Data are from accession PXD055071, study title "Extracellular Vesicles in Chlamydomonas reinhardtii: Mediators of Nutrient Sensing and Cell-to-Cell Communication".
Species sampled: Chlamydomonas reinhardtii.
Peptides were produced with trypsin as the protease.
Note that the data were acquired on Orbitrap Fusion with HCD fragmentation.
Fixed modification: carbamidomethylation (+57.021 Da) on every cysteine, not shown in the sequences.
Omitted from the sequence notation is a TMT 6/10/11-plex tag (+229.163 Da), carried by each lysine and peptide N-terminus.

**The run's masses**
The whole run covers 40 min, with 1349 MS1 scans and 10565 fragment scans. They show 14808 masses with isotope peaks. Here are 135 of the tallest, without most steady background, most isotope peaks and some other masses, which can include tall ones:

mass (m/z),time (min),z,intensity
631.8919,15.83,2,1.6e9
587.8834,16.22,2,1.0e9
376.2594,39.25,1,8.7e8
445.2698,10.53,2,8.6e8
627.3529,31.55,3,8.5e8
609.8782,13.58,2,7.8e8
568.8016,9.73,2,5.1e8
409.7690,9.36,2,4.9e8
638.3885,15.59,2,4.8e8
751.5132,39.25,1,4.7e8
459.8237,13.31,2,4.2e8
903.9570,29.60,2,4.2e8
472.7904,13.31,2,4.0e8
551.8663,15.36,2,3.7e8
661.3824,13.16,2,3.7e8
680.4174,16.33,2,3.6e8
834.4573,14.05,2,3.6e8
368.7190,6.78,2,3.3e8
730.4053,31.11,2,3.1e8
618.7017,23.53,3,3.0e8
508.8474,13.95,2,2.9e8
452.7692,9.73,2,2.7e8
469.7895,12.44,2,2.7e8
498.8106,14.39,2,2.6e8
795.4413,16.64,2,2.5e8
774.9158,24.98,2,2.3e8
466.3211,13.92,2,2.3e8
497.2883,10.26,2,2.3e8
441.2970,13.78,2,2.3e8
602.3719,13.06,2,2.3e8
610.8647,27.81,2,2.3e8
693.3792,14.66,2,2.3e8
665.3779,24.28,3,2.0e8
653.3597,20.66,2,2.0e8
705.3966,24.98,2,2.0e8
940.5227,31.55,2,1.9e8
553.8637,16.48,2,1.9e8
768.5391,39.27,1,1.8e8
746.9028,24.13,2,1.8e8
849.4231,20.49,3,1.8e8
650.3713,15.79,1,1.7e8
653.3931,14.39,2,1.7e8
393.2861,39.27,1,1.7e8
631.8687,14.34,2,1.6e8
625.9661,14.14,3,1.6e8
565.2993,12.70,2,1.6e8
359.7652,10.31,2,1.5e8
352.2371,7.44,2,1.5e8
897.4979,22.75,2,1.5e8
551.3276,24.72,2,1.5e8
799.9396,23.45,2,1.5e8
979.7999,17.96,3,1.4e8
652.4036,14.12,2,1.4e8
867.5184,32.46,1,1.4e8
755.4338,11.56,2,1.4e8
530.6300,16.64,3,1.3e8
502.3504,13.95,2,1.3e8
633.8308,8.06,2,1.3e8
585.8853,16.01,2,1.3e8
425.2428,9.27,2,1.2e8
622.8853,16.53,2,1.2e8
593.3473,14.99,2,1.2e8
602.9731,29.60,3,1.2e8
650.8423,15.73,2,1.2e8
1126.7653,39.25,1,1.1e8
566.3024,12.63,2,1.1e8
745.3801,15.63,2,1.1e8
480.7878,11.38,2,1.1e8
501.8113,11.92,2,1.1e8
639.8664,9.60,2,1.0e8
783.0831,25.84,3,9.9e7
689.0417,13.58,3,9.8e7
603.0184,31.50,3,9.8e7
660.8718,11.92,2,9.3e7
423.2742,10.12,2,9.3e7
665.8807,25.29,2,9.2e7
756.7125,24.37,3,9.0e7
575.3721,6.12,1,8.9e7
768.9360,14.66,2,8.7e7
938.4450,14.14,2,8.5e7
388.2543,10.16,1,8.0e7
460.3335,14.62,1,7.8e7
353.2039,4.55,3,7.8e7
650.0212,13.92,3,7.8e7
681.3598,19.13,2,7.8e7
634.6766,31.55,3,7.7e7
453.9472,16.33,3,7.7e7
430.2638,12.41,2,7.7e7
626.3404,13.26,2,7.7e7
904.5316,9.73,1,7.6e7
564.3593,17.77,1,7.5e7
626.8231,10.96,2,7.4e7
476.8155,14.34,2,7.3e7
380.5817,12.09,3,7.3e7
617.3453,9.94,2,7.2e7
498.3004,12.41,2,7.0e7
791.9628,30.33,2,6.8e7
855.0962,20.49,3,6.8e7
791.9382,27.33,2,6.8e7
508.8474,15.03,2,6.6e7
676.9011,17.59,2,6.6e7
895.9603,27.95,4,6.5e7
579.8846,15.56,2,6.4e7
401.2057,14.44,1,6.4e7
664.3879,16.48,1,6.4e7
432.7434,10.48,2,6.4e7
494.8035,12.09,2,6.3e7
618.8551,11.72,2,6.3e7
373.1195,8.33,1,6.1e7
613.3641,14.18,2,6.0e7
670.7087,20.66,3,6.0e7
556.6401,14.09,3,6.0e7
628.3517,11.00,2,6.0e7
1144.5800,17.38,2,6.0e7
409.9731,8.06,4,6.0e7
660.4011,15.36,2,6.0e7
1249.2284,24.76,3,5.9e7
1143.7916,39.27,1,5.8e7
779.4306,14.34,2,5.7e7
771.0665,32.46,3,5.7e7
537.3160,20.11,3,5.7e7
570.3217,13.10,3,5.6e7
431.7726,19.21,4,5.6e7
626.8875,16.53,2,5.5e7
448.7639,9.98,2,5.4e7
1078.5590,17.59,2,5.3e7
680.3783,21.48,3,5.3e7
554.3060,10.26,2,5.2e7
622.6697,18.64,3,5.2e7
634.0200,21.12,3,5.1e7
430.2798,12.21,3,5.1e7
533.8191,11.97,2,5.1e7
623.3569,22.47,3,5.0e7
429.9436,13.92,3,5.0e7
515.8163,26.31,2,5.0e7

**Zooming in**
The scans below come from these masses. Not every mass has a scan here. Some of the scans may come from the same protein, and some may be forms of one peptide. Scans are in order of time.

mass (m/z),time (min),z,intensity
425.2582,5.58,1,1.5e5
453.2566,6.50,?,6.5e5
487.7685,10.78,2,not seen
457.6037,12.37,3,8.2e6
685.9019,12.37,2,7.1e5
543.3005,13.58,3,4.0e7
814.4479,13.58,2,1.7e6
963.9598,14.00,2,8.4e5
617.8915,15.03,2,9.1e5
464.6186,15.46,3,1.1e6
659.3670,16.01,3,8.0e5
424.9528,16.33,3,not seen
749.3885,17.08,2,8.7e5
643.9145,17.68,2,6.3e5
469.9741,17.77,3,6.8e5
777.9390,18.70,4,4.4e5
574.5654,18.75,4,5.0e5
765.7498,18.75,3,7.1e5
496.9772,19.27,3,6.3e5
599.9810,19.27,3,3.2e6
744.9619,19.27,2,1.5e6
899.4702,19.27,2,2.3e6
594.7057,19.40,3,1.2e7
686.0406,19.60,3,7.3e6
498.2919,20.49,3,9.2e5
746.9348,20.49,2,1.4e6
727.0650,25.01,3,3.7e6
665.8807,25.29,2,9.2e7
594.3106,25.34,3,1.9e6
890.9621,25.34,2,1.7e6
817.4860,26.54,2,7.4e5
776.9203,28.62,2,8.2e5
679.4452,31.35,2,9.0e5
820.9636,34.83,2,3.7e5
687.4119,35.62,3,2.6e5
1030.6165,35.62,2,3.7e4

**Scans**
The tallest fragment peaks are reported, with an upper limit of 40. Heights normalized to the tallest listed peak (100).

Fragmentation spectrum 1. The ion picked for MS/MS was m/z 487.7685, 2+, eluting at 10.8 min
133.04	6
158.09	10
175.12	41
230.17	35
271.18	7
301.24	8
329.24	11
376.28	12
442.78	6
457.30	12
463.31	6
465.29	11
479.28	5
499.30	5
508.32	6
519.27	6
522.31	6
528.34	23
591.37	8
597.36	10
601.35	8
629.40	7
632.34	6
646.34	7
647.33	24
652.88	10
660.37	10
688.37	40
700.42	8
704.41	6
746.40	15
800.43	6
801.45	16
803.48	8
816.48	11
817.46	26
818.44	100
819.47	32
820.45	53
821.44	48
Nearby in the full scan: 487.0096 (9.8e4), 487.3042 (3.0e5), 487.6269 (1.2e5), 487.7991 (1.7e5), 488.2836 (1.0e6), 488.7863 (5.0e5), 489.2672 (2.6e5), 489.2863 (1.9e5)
Putative peptide: MDAVPGR
Confidence in the match: probable, 90%
Protein: cytochrome-c oxidase (cox2, Q9AYR9)
Fragment ions:
175.12 → y1+
499.30 → y5+
646.34 → b4+
800.43 → b6+
158.09 → y1-NH3+
519.27 → a3+
230.17 → cleaved tag

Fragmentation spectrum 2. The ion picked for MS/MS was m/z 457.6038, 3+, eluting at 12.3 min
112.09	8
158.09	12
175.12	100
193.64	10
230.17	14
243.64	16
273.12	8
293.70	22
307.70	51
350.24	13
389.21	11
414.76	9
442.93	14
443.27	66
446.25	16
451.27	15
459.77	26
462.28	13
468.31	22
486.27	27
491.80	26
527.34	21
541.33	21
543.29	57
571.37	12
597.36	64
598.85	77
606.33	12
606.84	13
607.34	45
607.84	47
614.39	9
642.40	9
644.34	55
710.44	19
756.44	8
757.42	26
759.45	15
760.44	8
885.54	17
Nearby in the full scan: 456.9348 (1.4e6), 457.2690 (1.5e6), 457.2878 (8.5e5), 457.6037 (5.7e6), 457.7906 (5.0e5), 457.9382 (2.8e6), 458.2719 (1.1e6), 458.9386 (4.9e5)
Putative peptide: RVEITGPVDR
Confidence in the match: secure, 99%
Protein: Malate synthase (MS1, Q6X898)
Fragment ions:
175.12 → y1+
389.21 → y3+
486.27 → y4+
243.64 → y4++
543.29 → y5+
644.34 → y6+
757.42 → y7+
193.64 → b1++
614.39 → b3+
307.70 → b3++
414.76 → b5++
885.54 → b6+
443.27 → b6++
491.80 → b7++
541.33 → b8++
598.85 → b9++
158.09 → y1-NH3+
273.12 → y2-NH3+
468.31 → b2-NH3+
597.36 → b3-NH3+
710.44 → b4-NH3+
112.09 → immonium R-NH3
230.17 → cleaved tag

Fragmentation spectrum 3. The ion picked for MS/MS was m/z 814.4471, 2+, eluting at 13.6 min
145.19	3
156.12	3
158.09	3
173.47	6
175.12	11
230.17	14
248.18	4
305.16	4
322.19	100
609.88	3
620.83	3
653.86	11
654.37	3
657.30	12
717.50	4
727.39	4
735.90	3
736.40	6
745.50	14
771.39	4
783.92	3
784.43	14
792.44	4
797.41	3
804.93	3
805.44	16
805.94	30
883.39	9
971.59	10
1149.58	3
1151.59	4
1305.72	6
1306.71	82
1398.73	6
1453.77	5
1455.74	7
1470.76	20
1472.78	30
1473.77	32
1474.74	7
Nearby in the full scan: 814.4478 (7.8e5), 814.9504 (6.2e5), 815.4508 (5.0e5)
Putative peptide: GTKPEGYDFR
Confidence in the match: secure, 98%
Protein: Fungal lipase-type domain-containing protein (CHLRE_09g390615v5, A0A2K3DE56)
Fragment ions:
175.12 → y1+
322.19 → y2+
657.30 → y5+
883.39 → y7+
620.83 → y8++
745.50 → b3+
971.59 → b5+
1306.71 → b8+
653.86 → b8++
1453.77 → b9+
727.39 → b9++
158.09 → y1-NH3+
305.16 → y2-NH3+
717.50 → a3+
805.44 → parent-H2O++
805.94 → parent-NH3++
230.17 → cleaved tag

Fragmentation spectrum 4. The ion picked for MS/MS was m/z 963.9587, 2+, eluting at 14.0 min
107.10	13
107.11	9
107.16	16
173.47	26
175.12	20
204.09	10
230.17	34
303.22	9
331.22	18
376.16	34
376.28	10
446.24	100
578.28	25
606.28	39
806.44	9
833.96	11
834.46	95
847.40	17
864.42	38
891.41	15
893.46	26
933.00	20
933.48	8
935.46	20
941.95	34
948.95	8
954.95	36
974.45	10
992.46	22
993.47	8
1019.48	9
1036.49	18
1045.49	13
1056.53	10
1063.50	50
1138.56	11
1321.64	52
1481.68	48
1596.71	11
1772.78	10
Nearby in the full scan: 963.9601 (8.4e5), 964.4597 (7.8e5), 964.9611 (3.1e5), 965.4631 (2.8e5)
Putative peptide: no reliable match

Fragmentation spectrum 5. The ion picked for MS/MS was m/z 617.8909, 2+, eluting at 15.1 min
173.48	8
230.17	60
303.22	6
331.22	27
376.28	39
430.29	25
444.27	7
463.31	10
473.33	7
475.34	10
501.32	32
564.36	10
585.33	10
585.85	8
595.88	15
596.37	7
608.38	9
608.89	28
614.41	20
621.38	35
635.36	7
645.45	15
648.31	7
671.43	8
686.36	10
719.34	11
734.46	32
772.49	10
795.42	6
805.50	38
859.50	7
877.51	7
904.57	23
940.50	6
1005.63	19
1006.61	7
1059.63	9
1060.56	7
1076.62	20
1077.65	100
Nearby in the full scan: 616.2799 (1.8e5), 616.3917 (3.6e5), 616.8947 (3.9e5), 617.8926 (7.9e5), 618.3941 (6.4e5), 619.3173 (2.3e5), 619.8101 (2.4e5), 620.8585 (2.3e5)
Putative peptide: TVALGTSK
Confidence in the match: secure, 99%
Protein: DNA topoisomerase I (CHLRE_03g178600v5, A0A2K3DXL6)
Fragment ions:
376.28 → y1+
463.31 → y2+
564.36 → y3+
621.38 → y4+
734.46 → y5+
805.50 → y6+
904.57 → y7+
331.22 → b1+
430.29 → b2+
501.32 → b3+
614.41 → b4+
671.43 → b5+
772.49 → b6+
303.22 → a1+
473.33 → a3+
608.89 → parent-H2O++
230.17 → cleaved tag

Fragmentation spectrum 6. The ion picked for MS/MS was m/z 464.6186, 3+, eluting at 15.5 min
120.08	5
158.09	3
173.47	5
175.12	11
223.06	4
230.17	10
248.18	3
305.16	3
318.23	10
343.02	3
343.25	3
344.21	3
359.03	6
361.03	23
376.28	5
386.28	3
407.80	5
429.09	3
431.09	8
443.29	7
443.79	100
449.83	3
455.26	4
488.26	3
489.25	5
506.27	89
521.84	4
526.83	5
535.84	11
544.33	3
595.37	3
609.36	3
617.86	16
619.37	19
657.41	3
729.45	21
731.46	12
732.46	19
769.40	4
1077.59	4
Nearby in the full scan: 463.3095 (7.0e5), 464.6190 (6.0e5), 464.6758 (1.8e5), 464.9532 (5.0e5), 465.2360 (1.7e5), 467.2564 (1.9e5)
Putative peptide: LKADPSFR
Confidence in the match: probable, 85%
Protein: cytochrome-c oxidase (cox2, Q9AYR9)
Fragment ions:
175.12 → y1+
506.27 → y4+
343.25 → b1+
386.28 → b3++
443.79 → b4++
535.84 → b6++
609.36 → b7++
158.09 → y1-NH3+
305.16 → y2-NH3+
488.26 → y4-H2O+
489.25 → y4-NH3+
526.83 → b6-H2O++
544.33 → internal KAD
120.08 → immonium F
230.17 → cleaved tag

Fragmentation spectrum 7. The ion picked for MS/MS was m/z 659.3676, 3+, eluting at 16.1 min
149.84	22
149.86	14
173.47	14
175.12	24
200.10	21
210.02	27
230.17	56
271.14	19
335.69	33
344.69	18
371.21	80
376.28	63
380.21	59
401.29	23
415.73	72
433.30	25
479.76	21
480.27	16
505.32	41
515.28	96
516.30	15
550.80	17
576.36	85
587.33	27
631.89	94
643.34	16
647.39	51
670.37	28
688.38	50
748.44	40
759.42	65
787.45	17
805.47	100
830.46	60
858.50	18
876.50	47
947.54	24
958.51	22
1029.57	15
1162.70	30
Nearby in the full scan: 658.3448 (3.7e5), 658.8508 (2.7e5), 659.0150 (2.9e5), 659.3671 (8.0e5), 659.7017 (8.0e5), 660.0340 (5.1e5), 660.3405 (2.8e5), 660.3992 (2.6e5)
Putative peptide: ASGAATAAQAAAGTAAEK
Confidence in the match: secure, 99%
Protein: SMP-LTD domain-containing protein (CHLRE_01g044600v5, A0A2K3E7M7)
Fragment ions:
376.28 → y1+
505.32 → y2+
576.36 → y3+
647.39 → y4+
748.44 → y5+
805.47 → y6+
876.50 → y7+
947.54 → y8+
516.30 → b4+
587.33 → b5+
688.38 → b6+
759.42 → b7+
830.46 → b8+
958.51 → b9+
787.45 → y6-H2O+
858.50 → y7-H2O+
670.37 → b6-H2O+
200.10 → internal AQ
271.14 → internal AAQ
230.17 → cleaved tag

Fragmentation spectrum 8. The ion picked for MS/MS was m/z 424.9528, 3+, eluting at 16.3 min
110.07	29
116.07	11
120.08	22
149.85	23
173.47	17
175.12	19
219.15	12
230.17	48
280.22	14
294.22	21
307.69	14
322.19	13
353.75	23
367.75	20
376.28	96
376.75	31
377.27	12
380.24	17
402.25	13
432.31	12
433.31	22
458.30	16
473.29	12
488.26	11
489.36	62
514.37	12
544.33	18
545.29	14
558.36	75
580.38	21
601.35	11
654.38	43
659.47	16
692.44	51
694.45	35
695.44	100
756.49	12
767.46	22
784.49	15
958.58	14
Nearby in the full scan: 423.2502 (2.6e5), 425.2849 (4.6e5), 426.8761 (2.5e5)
Putative peptide: RVEGLIK
Confidence in the match: uncertain, 45%
Protein: Dynamin-type G domain-containing protein (CHLRE_12g529450v5, A0A2K3D4Q0), if the peptide is right
Fragment ions:
376.28 → y1+
489.36 → y2+
659.47 → y4+
307.69 → b3++
784.49 → b5+
654.38 → b4-NH3+
767.46 → b5-NH3+
756.49 → a5+
230.17 → cleaved tag

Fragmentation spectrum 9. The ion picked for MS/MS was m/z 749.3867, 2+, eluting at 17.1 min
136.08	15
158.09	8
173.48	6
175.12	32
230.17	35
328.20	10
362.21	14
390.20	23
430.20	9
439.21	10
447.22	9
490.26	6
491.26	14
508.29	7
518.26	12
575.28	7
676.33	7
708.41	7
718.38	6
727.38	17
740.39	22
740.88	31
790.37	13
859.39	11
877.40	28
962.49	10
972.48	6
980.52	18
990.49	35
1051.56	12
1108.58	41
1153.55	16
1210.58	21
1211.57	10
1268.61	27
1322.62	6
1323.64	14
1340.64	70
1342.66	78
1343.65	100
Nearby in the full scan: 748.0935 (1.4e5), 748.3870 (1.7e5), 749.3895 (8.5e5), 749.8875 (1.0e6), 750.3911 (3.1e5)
Putative peptide: CGAGTNSLYGLR
Confidence in the match: secure, 99%
Protein: Tyrosine-protein kinase ephrin type A/B receptor-like domain-containing protein (CHLRE_06g309900v5, A0A2K3DRK8)
Fragment ions:
175.12 → y1+
508.29 → y4+
708.41 → y6+
980.52 → y9+
1051.56 → y10+
1108.58 → y11+
390.20 → b1+
447.22 → b2+
518.26 → b3+
575.28 → b4+
676.33 → b5+
790.37 → b6+
877.40 → b7+
990.49 → b8+
1153.55 → b9+
1210.58 → b10+
1323.64 → b11+
158.09 → y1-NH3+
328.20 → y3-NH3+
491.26 → y4-NH3+
859.39 → b7-H2O+
972.48 → b8-H2O+
362.21 → a1+
490.26 → a3+
962.49 → a8+
740.39 → parent-H2O++
740.88 → parent-NH3++
136.08 → immonium Y
230.17 → cleaved tag

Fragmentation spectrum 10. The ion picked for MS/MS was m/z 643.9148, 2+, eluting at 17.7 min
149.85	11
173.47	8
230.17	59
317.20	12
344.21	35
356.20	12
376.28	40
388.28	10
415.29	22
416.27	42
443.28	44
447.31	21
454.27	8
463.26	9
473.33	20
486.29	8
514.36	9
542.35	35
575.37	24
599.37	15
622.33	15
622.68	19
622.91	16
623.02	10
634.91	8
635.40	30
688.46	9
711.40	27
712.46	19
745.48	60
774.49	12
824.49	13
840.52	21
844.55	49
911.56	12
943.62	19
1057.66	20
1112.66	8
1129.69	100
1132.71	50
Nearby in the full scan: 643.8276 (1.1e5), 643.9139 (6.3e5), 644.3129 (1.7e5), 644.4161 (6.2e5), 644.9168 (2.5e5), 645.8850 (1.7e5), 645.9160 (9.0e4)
Putative peptide: NVVGLQAK
Confidence in the match: secure, 99%
Protein: Uncharacterized protein (CHLRE_12g558600v5, A0A2K3D5P3)
Fragment ions:
376.28 → y1+
447.31 → y2+
575.37 → y3+
688.46 → y4+
745.48 → y5+
844.55 → y6+
943.62 → y7+
344.21 → b1+
443.28 → b2+
542.35 → b3+
599.37 → b4+
712.46 → b5+
840.52 → b6+
911.56 → b7+
415.29 → a2+
514.36 → a3+
634.91 → parent-H2O++
635.40 → parent-NH3++
230.17 → cleaved tag

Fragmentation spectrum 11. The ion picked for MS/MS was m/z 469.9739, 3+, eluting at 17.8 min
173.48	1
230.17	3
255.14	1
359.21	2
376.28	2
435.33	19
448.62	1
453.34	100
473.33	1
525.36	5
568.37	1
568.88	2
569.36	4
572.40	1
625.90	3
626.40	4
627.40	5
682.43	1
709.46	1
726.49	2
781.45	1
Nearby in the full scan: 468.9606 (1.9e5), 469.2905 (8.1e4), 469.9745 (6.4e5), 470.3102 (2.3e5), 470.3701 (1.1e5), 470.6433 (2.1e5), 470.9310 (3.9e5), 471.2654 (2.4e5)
Putative peptide: EPILPKPR
Confidence in the match: probable, 90%
Protein: RIB72 protein (CHLRE_02g091700v5, Q8LKK4)
Fragment ions:
726.49 → y4+
525.36 → y7++
359.21 → b1+
569.36 → b3+
682.43 → b4+
568.88 → b6++
255.14 → y2-NH3+
709.46 → y4-NH3+
230.17 → cleaved tag

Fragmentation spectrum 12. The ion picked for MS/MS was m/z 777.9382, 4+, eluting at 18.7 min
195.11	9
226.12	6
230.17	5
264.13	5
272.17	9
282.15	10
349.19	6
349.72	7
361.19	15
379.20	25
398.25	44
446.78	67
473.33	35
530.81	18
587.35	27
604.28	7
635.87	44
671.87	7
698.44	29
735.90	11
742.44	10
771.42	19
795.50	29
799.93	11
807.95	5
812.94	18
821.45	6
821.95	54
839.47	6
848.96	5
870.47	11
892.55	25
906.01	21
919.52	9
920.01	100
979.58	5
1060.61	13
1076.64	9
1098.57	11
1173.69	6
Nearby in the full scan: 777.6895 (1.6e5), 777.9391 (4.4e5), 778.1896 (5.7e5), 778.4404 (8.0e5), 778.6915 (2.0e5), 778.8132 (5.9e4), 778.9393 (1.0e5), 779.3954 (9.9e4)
Putative peptide: DSGDVKPGQQATPVPPPSPPPQPK
Confidence in the match: secure, 99%
Protein: Gliding motility related CaM kinase (CHLRE_16g665364v5, Q6V8K6)
Fragment ions:
473.33 → y2+
698.44 → y4+
349.72 → y4++
795.50 → y5+
398.25 → y5++
892.55 → y6+
446.78 → y6++
979.58 → y7+
1076.64 → y8+
1173.69 → y9+
587.35 → y9++
635.87 → y10++
604.28 → b4+
1060.61 → b6+
530.81 → b6++
671.87 → b9++
735.90 → b10++
771.42 → b11++
821.95 → b12++
870.47 → b13++
920.01 → b14++
812.94 → b12-H2O++
195.11 → internal PP
226.12 → internal PQ
264.13 → internal PPS-H2O
282.15 → internal PPS
379.20 → internal PPPS
230.17 → cleaved tag

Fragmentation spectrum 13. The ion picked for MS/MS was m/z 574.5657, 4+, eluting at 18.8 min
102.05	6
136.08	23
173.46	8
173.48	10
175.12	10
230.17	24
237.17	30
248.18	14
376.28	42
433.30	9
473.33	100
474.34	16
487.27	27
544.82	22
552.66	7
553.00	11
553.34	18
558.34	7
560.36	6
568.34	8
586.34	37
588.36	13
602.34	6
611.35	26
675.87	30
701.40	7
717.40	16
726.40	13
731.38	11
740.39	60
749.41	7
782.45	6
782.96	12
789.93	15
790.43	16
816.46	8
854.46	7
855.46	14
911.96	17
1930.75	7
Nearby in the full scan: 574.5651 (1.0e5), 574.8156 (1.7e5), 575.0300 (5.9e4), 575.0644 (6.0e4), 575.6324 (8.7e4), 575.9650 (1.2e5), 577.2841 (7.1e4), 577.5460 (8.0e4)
Putative peptide: ADAVYDKEEVEDPK
Confidence in the match: secure, 99%
Protein: Fungal lipase-type domain-containing protein (CHLRE_09g390615v5, A0A2K3DE56)
Fragment ions:
376.28 → y1+
473.33 → y2+
237.17 → y2++
588.36 → y3+
717.40 → y4+
816.46 → y5+
855.46 → y10++
487.27 → b3+
586.34 → b4+
611.35 → b7++
675.87 → b8++
740.39 → b9++
789.93 → b10++
854.46 → b11++
911.96 → b12++
568.34 → b4-H2O+
602.34 → b7-H2O++
558.34 → a4+
731.38 → internal DKEE
102.05 → immonium E
136.08 → immonium Y
230.17 → cleaved tag
790.43 → b10++ iso1

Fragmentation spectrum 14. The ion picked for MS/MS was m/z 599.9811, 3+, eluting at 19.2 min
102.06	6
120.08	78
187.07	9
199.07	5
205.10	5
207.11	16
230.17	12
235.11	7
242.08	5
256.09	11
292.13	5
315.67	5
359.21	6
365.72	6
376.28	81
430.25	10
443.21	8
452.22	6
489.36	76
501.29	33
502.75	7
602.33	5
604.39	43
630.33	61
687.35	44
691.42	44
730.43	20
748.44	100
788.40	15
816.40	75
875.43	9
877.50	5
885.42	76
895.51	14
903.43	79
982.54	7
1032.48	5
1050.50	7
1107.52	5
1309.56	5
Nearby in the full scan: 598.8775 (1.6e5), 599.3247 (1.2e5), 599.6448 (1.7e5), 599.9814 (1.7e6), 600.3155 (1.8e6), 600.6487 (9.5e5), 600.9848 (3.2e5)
Putative peptide: EAAEGESFGSDLK
Confidence in the match: secure, 99%
Protein: Fungal lipase-type domain-containing protein (CHLRE_09g390615v5, A0A2K3DE56)
Fragment ions:
376.28 → y1+
489.36 → y2+
604.39 → y3+
691.42 → y4+
748.44 → y5+
895.51 → y6+
982.54 → y7+
359.21 → b1+
430.25 → b2+
501.29 → b3+
630.33 → b4+
687.35 → b5+
816.40 → b6+
903.43 → b7+
1050.50 → b8+
1107.52 → b9+
730.43 → y5-H2O+
365.72 → y5-H2O++
877.50 → y6-H2O+
885.42 → b7-H2O+
1032.48 → b8-H2O+
602.33 → a4+
788.40 → a6+
875.43 → a7+
187.07 → internal EG
205.10 → internal FG
207.11 → internal SF-CO
235.11 → internal SF
292.13 → internal SFG
102.06 → immonium E
120.08 → immonium F
230.17 → cleaved tag

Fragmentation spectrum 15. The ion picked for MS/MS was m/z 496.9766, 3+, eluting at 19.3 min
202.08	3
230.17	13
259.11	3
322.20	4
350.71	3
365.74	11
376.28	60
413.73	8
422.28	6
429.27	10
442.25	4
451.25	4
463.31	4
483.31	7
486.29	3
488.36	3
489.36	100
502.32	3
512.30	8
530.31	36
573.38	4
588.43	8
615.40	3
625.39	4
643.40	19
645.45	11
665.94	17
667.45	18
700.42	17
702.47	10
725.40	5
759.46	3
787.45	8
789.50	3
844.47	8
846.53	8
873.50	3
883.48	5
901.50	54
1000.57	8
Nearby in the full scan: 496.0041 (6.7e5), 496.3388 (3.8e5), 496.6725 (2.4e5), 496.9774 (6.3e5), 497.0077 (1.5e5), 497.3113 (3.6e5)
Putative peptide: AQTLGSGGVLK
Confidence in the match: secure, 99%
Protein: Uncharacterized protein (CHLRE_12g532850v5, A0A2K3D4Y6)
Fragment ions:
376.28 → y1+
489.36 → y2+
588.43 → y3+
645.45 → y4+
702.47 → y5+
789.50 → y6+
846.53 → y7+
429.27 → b2+
530.31 → b3+
643.40 → b4+
700.42 → b5+
787.45 → b6+
844.47 → b7+
901.50 → b8+
1000.57 → b9+
512.30 → b3-H2O+
625.39 → b4-H2O+
883.48 → b8-H2O+
502.32 → a3+
615.40 → a4+
759.46 → a6+
873.50 → a8+
202.08 → internal GSG
259.11 → internal GSGG
230.17 → cleaved tag

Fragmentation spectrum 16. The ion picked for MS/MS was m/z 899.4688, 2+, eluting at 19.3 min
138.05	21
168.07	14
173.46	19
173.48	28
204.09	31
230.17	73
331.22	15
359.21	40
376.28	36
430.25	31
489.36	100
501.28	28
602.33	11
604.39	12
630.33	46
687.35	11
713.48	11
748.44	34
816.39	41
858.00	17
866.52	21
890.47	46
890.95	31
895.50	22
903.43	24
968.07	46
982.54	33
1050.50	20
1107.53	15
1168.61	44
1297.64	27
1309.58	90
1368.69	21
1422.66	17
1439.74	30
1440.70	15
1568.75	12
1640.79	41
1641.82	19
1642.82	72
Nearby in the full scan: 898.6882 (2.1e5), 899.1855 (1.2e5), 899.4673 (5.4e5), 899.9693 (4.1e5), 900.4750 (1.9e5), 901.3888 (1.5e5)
Same neutral mass as scan 14, in a different charge state and at about the same time. Shared peaks include that scan's b8+, b9+, y1+, y2+, y3+, y5+, y6+ and y7+.
Putative peptide: EAAEGESFGSDLK
Confidence in the match: secure, 99%
Protein: Fungal lipase-type domain-containing protein (CHLRE_09g390615v5, A0A2K3DE56)
Fragment ions:
376.28 → y1+
489.36 → y2+
604.39 → y3+
748.44 → y5+
895.50 → y6+
982.54 → y7+
1168.61 → y9+
1297.64 → y10+
1368.69 → y11+
1439.74 → y12+
359.21 → b1+
430.25 → b2+
501.28 → b3+
630.33 → b4+
687.35 → b5+
816.39 → b6+
903.43 → b7+
1050.50 → b8+
1107.53 → b9+
1309.58 → b11+
1422.66 → b12+
331.22 → a1+
602.33 → a4+
890.47 → parent-H2O++
890.95 → parent-NH3++
230.17 → cleaved tag

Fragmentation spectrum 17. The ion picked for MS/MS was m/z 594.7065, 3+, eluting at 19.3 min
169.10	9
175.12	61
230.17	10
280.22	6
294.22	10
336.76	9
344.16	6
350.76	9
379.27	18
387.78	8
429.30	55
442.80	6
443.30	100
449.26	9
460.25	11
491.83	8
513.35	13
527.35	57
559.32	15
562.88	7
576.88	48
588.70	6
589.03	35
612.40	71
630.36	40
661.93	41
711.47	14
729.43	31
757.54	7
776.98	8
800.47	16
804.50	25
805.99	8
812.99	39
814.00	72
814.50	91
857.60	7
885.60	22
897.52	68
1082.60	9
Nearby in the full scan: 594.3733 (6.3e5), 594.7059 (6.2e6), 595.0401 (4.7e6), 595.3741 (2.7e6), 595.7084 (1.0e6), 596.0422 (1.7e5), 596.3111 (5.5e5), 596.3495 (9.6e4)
Putative peptide: KLGQPAVAVVADR
Confidence in the match: secure, 99%
Protein: Fungal lipase-type domain-containing protein (CHLRE_09g390615v5, A0A2K3DE56)
Fragment ions:
175.12 → y1+
460.25 → y4+
559.32 → y5+
630.36 → y6+
729.43 → y7+
800.47 → y8+
897.52 → y9+
449.26 → y9++
1082.60 → y11+
294.22 → b1++
350.76 → b2++
757.54 → b3+
379.27 → b3++
885.60 → b4+
443.30 → b4++
491.83 → b5++
527.35 → b6++
576.88 → b7++
612.40 → b8++
661.93 → b9++
711.47 → b10++
804.50 → b12++
344.16 → y3-NH3+
857.60 → a4+
588.70 → parent-H2O+++
589.03 → parent-NH3+++
169.10 → internal PA
230.17 → cleaved tag

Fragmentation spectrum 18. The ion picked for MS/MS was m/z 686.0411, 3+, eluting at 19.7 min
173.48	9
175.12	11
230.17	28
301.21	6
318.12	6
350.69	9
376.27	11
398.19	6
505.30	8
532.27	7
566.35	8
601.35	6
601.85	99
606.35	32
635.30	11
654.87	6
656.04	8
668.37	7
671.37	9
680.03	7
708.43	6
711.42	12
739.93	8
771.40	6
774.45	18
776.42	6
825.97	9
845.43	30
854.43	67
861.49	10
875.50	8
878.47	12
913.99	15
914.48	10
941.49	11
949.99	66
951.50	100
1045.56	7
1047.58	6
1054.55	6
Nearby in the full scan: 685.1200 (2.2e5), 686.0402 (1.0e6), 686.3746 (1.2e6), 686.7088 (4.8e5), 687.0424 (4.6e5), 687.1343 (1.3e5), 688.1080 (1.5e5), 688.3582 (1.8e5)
Putative peptide: AGFYADKPIGATACR
Confidence in the match: secure, 99%
Protein: Tyrosine-protein kinase ephrin type A/B receptor-like domain-containing protein (CHLRE_06g309900v5, A0A2K3DRK8)
Fragment ions:
175.12 → y1+
635.30 → y6+
845.43 → y8+
601.85 → y9++
776.42 → y12++
878.47 → y14++
301.21 → b1+
505.30 → b3+
668.37 → b4+
854.43 → b6+
606.35 → b7++
654.87 → b8++
711.42 → b9++
739.93 → b10++
825.97 → b12++
861.49 → b13++
941.49 → b14++
318.12 → y2-NH3+
680.03 → parent-H2O+++
230.17 → cleaved tag

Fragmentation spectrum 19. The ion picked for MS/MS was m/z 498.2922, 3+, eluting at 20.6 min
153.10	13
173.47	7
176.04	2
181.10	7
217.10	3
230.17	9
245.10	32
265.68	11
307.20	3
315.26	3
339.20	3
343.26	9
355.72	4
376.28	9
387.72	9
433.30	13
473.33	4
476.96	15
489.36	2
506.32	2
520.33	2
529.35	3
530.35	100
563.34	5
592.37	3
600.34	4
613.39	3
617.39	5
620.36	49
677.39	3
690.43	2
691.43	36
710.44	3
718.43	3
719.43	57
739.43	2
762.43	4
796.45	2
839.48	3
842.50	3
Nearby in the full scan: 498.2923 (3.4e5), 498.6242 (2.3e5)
Putative peptide: IYGGVPM(+15.99)PGK
Confidence in the match: secure, 99%
Protein: Fungal lipase-type domain-containing protein (CHLRE_09g390615v5, A0A2K3DE56)
Fragment ions:
376.28 → y1+
433.30 → y2+
530.35 → y3+
265.68 → y3++
677.39 → y4+
339.20 → y4++
387.72 → y5++
343.26 → b1+
506.32 → b2+
563.34 → b3+
620.36 → b4+
719.43 → b5+
613.39 → y4-CH4SO+
307.20 → y4-CH4SO++
710.44 → y5-CH4SO+
355.72 → y5-CH4SO++
315.26 → a1+
592.37 → a4+
691.43 → a5+
476.96 → parent-CH4SO+++
217.10 → internal PM(+15.99)-CO
245.10 → internal PM(+15.99)
230.17 → cleaved tag

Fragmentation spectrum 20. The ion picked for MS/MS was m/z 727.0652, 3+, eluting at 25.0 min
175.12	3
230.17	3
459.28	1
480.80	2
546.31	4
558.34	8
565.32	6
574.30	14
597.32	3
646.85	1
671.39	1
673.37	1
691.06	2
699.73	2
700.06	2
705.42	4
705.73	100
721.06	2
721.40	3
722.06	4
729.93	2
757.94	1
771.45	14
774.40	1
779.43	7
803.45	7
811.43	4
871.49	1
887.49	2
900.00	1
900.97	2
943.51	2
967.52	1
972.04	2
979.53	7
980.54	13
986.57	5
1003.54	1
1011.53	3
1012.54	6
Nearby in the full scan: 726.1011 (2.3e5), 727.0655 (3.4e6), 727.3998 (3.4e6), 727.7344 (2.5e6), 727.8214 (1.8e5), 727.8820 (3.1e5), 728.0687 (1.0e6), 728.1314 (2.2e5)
Putative peptide: GTAN(+0.98)M(+15.99)KDVLTDLAGAAR
Confidence in the match: secure, 99%
Protein: Fungal lipase-type domain-containing protein (CHLRE_09g390615v5, A0A2K3DE56)
Fragment ions:
175.12 → y1+
558.34 → y6+
673.37 → y7+
774.40 → y8+
887.49 → y9+
986.57 → y10+
729.93 → y12++
803.45 → y13++
459.28 → b3+
574.30 → b4+
597.32 → b7++
646.85 → b8++
811.43 → b11++
967.52 → b15++
771.45 → y13-CH4SO++
546.31 → a4+
705.73 → parent-CH4SO+++
721.06 → parent-H2O+++
230.17 → cleaved tag
721.40 → parent-H2O+++ iso1

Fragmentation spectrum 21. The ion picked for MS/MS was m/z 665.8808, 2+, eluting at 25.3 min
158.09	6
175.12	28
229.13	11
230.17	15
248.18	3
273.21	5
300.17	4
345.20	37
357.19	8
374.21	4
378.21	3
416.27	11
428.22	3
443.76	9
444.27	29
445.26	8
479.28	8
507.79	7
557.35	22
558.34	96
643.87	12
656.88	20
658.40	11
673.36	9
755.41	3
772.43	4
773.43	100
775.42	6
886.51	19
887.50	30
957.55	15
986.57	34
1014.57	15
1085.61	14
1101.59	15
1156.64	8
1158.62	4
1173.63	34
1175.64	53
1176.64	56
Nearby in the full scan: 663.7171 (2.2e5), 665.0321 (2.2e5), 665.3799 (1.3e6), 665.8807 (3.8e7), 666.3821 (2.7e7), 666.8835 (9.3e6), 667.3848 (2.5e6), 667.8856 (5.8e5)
Compared with scan 20, this peptide measures about 848.43 Da lighter. The peaks in common include scan 20's y1+, y6+, y7+, y9+ and y10+.
Putative peptide: DVLTDLAGAAR
Confidence in the match: secure, 99%
Protein: Fungal lipase-type domain-containing protein (CHLRE_09g390615v5, A0A2K3DE56)
Fragment ions:
175.12 → y1+
374.21 → y4+
558.34 → y6+
673.36 → y7+
887.50 → y9+
986.57 → y10+
345.20 → b1+
444.27 → b2+
557.35 → b3+
658.40 → b4+
773.43 → b5+
886.51 → b6+
957.55 → b7+
1014.57 → b8+
1085.61 → b9+
1156.64 → b10+
158.09 → y1-NH3+
229.13 → y2-NH3+
300.17 → y3-NH3+
357.19 → y4-NH3+
428.22 → y5-NH3+
755.41 → b5-H2O+
416.27 → a2+
656.88 → parent-H2O++
230.17 → cleaved tag

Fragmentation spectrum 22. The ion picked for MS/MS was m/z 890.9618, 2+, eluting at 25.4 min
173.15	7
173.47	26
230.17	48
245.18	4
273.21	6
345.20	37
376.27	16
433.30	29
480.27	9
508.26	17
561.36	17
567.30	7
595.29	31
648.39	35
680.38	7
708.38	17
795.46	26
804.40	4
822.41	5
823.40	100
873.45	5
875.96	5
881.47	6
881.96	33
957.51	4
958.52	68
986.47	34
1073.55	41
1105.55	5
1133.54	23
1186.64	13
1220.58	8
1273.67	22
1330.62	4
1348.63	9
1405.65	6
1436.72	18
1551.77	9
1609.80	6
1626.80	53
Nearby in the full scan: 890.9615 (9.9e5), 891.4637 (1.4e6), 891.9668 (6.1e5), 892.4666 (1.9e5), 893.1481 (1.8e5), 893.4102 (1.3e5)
Putative peptide: DYSIDYFSQGK
Confidence in the match: secure, 99%
Protein: Uncharacterized protein (CHLRE_12g532850v5, A0A2K3D4Y6)
Fragment ions:
376.27 → y1+
433.30 → y2+
561.36 → y3+
648.39 → y4+
795.46 → y5+
958.52 → y6+
1073.55 → y7+
1186.64 → y8+
1273.67 → y9+
1436.72 → y10+
345.20 → b1+
508.26 → b2+
595.29 → b3+
708.38 → b4+
823.40 → b5+
986.47 → b6+
1133.54 → b7+
1220.58 → b8+
1348.63 → b9+
1405.65 → b10+
1330.62 → b9-H2O+
480.27 → a2+
567.30 → a3+
680.38 → a4+
1105.55 → a7+
881.96 → parent-H2O++
230.17 → cleaved tag

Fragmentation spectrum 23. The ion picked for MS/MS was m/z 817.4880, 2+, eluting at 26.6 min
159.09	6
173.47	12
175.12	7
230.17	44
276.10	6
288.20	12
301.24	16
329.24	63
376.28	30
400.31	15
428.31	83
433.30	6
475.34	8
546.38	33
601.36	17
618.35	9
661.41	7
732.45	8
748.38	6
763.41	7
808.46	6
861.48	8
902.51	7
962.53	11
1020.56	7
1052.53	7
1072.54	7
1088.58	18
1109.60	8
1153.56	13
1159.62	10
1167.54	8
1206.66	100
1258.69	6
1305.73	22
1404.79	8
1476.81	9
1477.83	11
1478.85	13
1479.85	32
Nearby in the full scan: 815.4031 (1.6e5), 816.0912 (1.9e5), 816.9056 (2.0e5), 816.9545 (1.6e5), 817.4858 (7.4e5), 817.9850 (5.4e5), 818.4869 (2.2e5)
Putative peptide: VVPFTEADAVK
Confidence in the match: probable, 90%
Protein: Porphobilinogen deaminase, chloroplastic (CHLRE_16g663900v5, A8JFB1)
Fragment ions:
376.28 → y1+
475.34 → y2+
546.38 → y3+
661.41 → y4+
732.45 → y5+
861.48 → y6+
962.53 → y7+
1109.60 → y8+
1206.66 → y9+
1305.73 → y10+
329.24 → b1+
428.31 → b2+
902.51 → b6+
1088.58 → b8+
1159.62 → b9+
1258.69 → b10+
301.24 → a1+
400.31 → a2+
230.17 → cleaved tag

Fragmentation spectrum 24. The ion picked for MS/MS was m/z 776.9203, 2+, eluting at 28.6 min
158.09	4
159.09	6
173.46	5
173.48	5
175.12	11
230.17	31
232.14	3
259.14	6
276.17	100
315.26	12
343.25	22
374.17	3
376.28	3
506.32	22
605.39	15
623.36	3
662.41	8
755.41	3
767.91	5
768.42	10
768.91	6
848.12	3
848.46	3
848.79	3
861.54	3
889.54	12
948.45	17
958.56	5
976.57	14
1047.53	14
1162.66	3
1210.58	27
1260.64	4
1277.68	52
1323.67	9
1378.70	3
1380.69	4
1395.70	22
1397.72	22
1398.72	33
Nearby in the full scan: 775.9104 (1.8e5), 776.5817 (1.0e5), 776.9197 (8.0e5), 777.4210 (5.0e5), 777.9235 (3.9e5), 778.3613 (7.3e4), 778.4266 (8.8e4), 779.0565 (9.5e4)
Putative peptide: LYVGNLSWDTR
Confidence in the match: secure, 99%
Protein: RRM domain-containing protein (CHLRE_09g392350v5, A0A2K3DDE6)
Fragment ions:
175.12 → y1+
276.17 → y2+
948.45 → y8+
1047.53 → y9+
1210.58 → y10+
343.25 → b1+
506.32 → b2+
605.39 → b3+
662.41 → b4+
889.54 → b6+
976.57 → b7+
1277.68 → b9+
158.09 → y1-NH3+
259.14 → y2-NH3+
374.17 → y3-NH3+
958.56 → b7-H2O+
1260.64 → b9-NH3+
315.26 → a1+
861.54 → a6+
767.91 → parent-H2O++
159.09 → immonium W
230.17 → cleaved tag

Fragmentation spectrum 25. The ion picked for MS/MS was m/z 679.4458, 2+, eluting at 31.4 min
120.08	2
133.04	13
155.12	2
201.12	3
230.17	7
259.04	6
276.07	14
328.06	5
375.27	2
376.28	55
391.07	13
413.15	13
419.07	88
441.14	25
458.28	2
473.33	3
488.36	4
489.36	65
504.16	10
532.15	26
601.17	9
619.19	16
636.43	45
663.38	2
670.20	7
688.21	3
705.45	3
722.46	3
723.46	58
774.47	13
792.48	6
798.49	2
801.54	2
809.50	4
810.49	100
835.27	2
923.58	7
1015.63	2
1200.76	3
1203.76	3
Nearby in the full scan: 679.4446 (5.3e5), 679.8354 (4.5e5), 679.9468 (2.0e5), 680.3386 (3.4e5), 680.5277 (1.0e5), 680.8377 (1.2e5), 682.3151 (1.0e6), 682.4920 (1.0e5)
Putative peptide: IDVIQALK
Confidence in the match: secure, 99%
Protein: Mitogen-activated protein kinase (CHLRE_12g508900v5, A8IKD6)
Fragment ions:
376.28 → y1+
489.36 → y2+
801.54 → y5+
1015.63 → y7+
458.28 → b2+
798.49 → b5+
230.17 → cleaved tag

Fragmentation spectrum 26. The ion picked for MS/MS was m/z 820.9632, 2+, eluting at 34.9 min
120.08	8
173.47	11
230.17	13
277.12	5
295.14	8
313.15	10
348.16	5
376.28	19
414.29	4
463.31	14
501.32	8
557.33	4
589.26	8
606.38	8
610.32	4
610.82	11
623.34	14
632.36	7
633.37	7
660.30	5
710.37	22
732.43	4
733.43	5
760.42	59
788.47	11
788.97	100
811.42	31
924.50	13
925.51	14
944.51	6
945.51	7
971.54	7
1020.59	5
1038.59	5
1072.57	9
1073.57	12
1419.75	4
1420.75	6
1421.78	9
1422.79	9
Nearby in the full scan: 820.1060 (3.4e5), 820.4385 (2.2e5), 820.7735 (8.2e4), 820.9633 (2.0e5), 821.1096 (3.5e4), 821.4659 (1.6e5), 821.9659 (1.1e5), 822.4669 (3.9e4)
Putative peptide: M(+15.99)LMSIVDMVK
Confidence in the match: uncertain, 50%
Alternative assignments: MLM(+15.99)SIVDMVK (uncertain, 40%)
Localization is not certain.
Protein: Fungal lipase-type domain-containing protein (CHLRE_09g390615v5, A0A2K3DE56)
Fragment ions, assuming the first:
376.28 → y1+
606.38 → y3+
1020.59 → y7+
557.33 → b3-CH4SO+
971.54 → b7-CH4SO+
788.97 → parent-CH4SO++
230.17 → cleaved tag

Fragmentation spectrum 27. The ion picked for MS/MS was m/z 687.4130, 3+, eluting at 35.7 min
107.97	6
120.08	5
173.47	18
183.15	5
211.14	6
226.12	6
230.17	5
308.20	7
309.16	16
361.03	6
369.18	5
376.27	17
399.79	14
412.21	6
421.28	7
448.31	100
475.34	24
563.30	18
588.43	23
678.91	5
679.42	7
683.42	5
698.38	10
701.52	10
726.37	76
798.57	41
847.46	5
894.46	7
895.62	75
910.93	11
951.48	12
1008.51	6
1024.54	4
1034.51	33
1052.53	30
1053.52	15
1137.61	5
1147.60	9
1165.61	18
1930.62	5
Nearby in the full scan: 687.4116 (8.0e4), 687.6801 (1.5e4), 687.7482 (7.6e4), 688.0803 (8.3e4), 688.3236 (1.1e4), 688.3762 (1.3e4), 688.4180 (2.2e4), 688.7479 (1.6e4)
Putative peptide: DFAYPAGTLPPLLVK
Confidence in the match: secure, 99%
Protein: Peptidase S9 prolyl oligopeptidase catalytic domain-containing protein (CHLRE_10g423300v5, A0A2K3D9C0)
Fragment ions:
376.27 → y1+
475.34 → y2+
588.43 → y3+
701.52 → y4+
798.57 → y5+
399.79 → y5++
895.62 → y6+
448.31 → y6++
563.30 → b3+
726.37 → b4+
894.46 → b6+
951.48 → b7+
1052.53 → b8+
1165.61 → b9+
1034.51 → b8-H2O+
1147.60 → b9-H2O+
698.38 → a4+
1137.61 → a9+
183.15 → internal LP-CO
211.14 → internal LP
226.12 → internal PAG
308.20 → internal LPP
421.28 → internal LPPL
120.08 → immonium F
230.17 → cleaved tag

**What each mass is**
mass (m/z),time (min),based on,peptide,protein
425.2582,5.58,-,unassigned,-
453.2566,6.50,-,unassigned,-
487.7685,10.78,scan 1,MDAVPGR,cox2
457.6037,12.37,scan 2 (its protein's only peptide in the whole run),RVEITGPVDR,MS1 (rests on one peptide)
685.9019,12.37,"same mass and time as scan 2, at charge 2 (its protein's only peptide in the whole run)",RVEITGPVDR,MS1 (rests on one peptide)
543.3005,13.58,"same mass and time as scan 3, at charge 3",GTKPEGYDFR,Fungal lipase-type domain-containing protein (A0A2K3DE56)
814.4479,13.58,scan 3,GTKPEGYDFR,Fungal lipase-type domain-containing protein (A0A2K3DE56)
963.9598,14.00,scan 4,unassigned,-
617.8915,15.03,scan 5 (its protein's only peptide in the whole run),TVALGTSK,DNA topoisomerase I (A0A2K3DXL6) (rests on one peptide)
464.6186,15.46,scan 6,LKADPSFR,cox2
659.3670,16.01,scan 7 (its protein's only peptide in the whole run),ASGAATAAQAAAGTAAEK,SMP-LTD domain-containing protein (A0A2K3E7M7) (rests on one peptide)
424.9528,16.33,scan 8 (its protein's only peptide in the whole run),RVEGLIK (only a guess),"Dynamin-type G domain-containing protein (A0A2K3D4Q0), if the peptide is right (rests on one peptide)"
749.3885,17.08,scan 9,CGAGTNSLYGLR,Tyrosine-protein kinase ephrin type A/B receptor-like domain-containing protein (A0A2K3DRK8)
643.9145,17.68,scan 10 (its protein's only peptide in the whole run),NVVGLQAK,Uncharacterized protein (A0A2K3D5P3) (rests on one peptide)
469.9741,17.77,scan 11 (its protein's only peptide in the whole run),EPILPKPR,RIB72 protein (Q8LKK4) (rests on one peptide)
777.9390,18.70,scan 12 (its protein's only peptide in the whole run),DSGDVKPGQQATPVPPPSPPPQPK,Gliding motility related CaM kinase (Q6V8K6) (rests on one peptide)
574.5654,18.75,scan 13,ADAVYDKEEVEDPK,Fungal lipase-type domain-containing protein (A0A2K3DE56)
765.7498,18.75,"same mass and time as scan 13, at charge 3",ADAVYDKEEVEDPK,Fungal lipase-type domain-containing protein (A0A2K3DE56)
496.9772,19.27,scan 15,AQTLGSGGVLK,Uncharacterized protein (A0A2K3D4Y6)
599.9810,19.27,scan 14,EAAEGESFGSDLK,Fungal lipase-type domain-containing protein (A0A2K3DE56)
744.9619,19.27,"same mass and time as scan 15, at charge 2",AQTLGSGGVLK,Uncharacterized protein (A0A2K3D4Y6)
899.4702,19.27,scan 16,EAAEGESFGSDLK,Fungal lipase-type domain-containing protein (A0A2K3DE56)
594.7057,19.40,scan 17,KLGQPAVAVVADR,Fungal lipase-type domain-containing protein (A0A2K3DE56)
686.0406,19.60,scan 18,AGFYADKPIGATACR,Tyrosine-protein kinase ephrin type A/B receptor-like domain-containing protein (A0A2K3DRK8)
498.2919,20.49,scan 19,IYGGVPM(+15.99)PGK,Fungal lipase-type domain-containing protein (A0A2K3DE56)
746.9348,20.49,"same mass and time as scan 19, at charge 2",IYGGVPM(+15.99)PGK,Fungal lipase-type domain-containing protein (A0A2K3DE56)
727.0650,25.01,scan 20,GTAN(+0.98)M(+15.99)KDVLTDLAGAAR,Fungal lipase-type domain-containing protein (A0A2K3DE56)
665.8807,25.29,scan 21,DVLTDLAGAAR,Fungal lipase-type domain-containing protein (A0A2K3DE56)
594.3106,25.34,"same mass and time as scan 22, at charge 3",DYSIDYFSQGK,Uncharacterized protein (A0A2K3D4Y6)
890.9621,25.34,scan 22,DYSIDYFSQGK,Uncharacterized protein (A0A2K3D4Y6)
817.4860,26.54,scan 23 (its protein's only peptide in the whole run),VVPFTEADAVK,"Porphobilinogen deaminase, chloroplastic (A8JFB1) (rests on one peptide)"
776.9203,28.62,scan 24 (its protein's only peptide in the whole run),LYVGNLSWDTR,RRM domain-containing protein (A0A2K3DDE6) (rests on one peptide)
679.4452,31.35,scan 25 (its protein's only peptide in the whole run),IDVIQALK,Mitogen-activated protein kinase (A8IKD6) (rests on one peptide)
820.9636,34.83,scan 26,M(+15.99)LMSIVDMVK (site uncertain),Fungal lipase-type domain-containing protein (A0A2K3DE56)
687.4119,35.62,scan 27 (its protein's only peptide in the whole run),DFAYPAGTLPPLLVK,Peptidase S9 prolyl oligopeptidase catalytic domain-containing protein (A0A2K3D9C0) (rests on one peptide)
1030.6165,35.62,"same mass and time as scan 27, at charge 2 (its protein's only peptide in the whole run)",DFAYPAGTLPPLLVK,Peptidase S9 prolyl oligopeptidase catalytic domain-containing protein (A0A2K3D9C0) (rests on one peptide)

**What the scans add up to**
- Scans 1 and 6: 2 peptides of cytochrome-c oxidase (cox2, Q9AYR9). These scans cover residues 12-19 and 96-102 of its 153 residues.
- Scans 3, 13, 14, 16, 17, 19, 20, 21 and 26: 8 peptides of Fungal lipase-type domain-containing protein (CHLRE_09g390615v5, A0A2K3DE56). These scans cover residues 26-38, 74-83, 135-148, 177-189, 200-216, 283-292 and 368-377 of its 483 residues.
- Scans 9 and 18: 2 peptides of Tyrosine-protein kinase ephrin type A/B receptor-like domain-containing protein (CHLRE_06g309900v5, A0A2K3DRK8). These scans cover residues 366-377 and 644-658 of its 928 residues.
- Scans 15 and 22: 2 peptides of Uncharacterized protein (CHLRE_12g532850v5, A0A2K3D4Y6). These scans cover residues 361-371 and 602-612 of its 677 residues.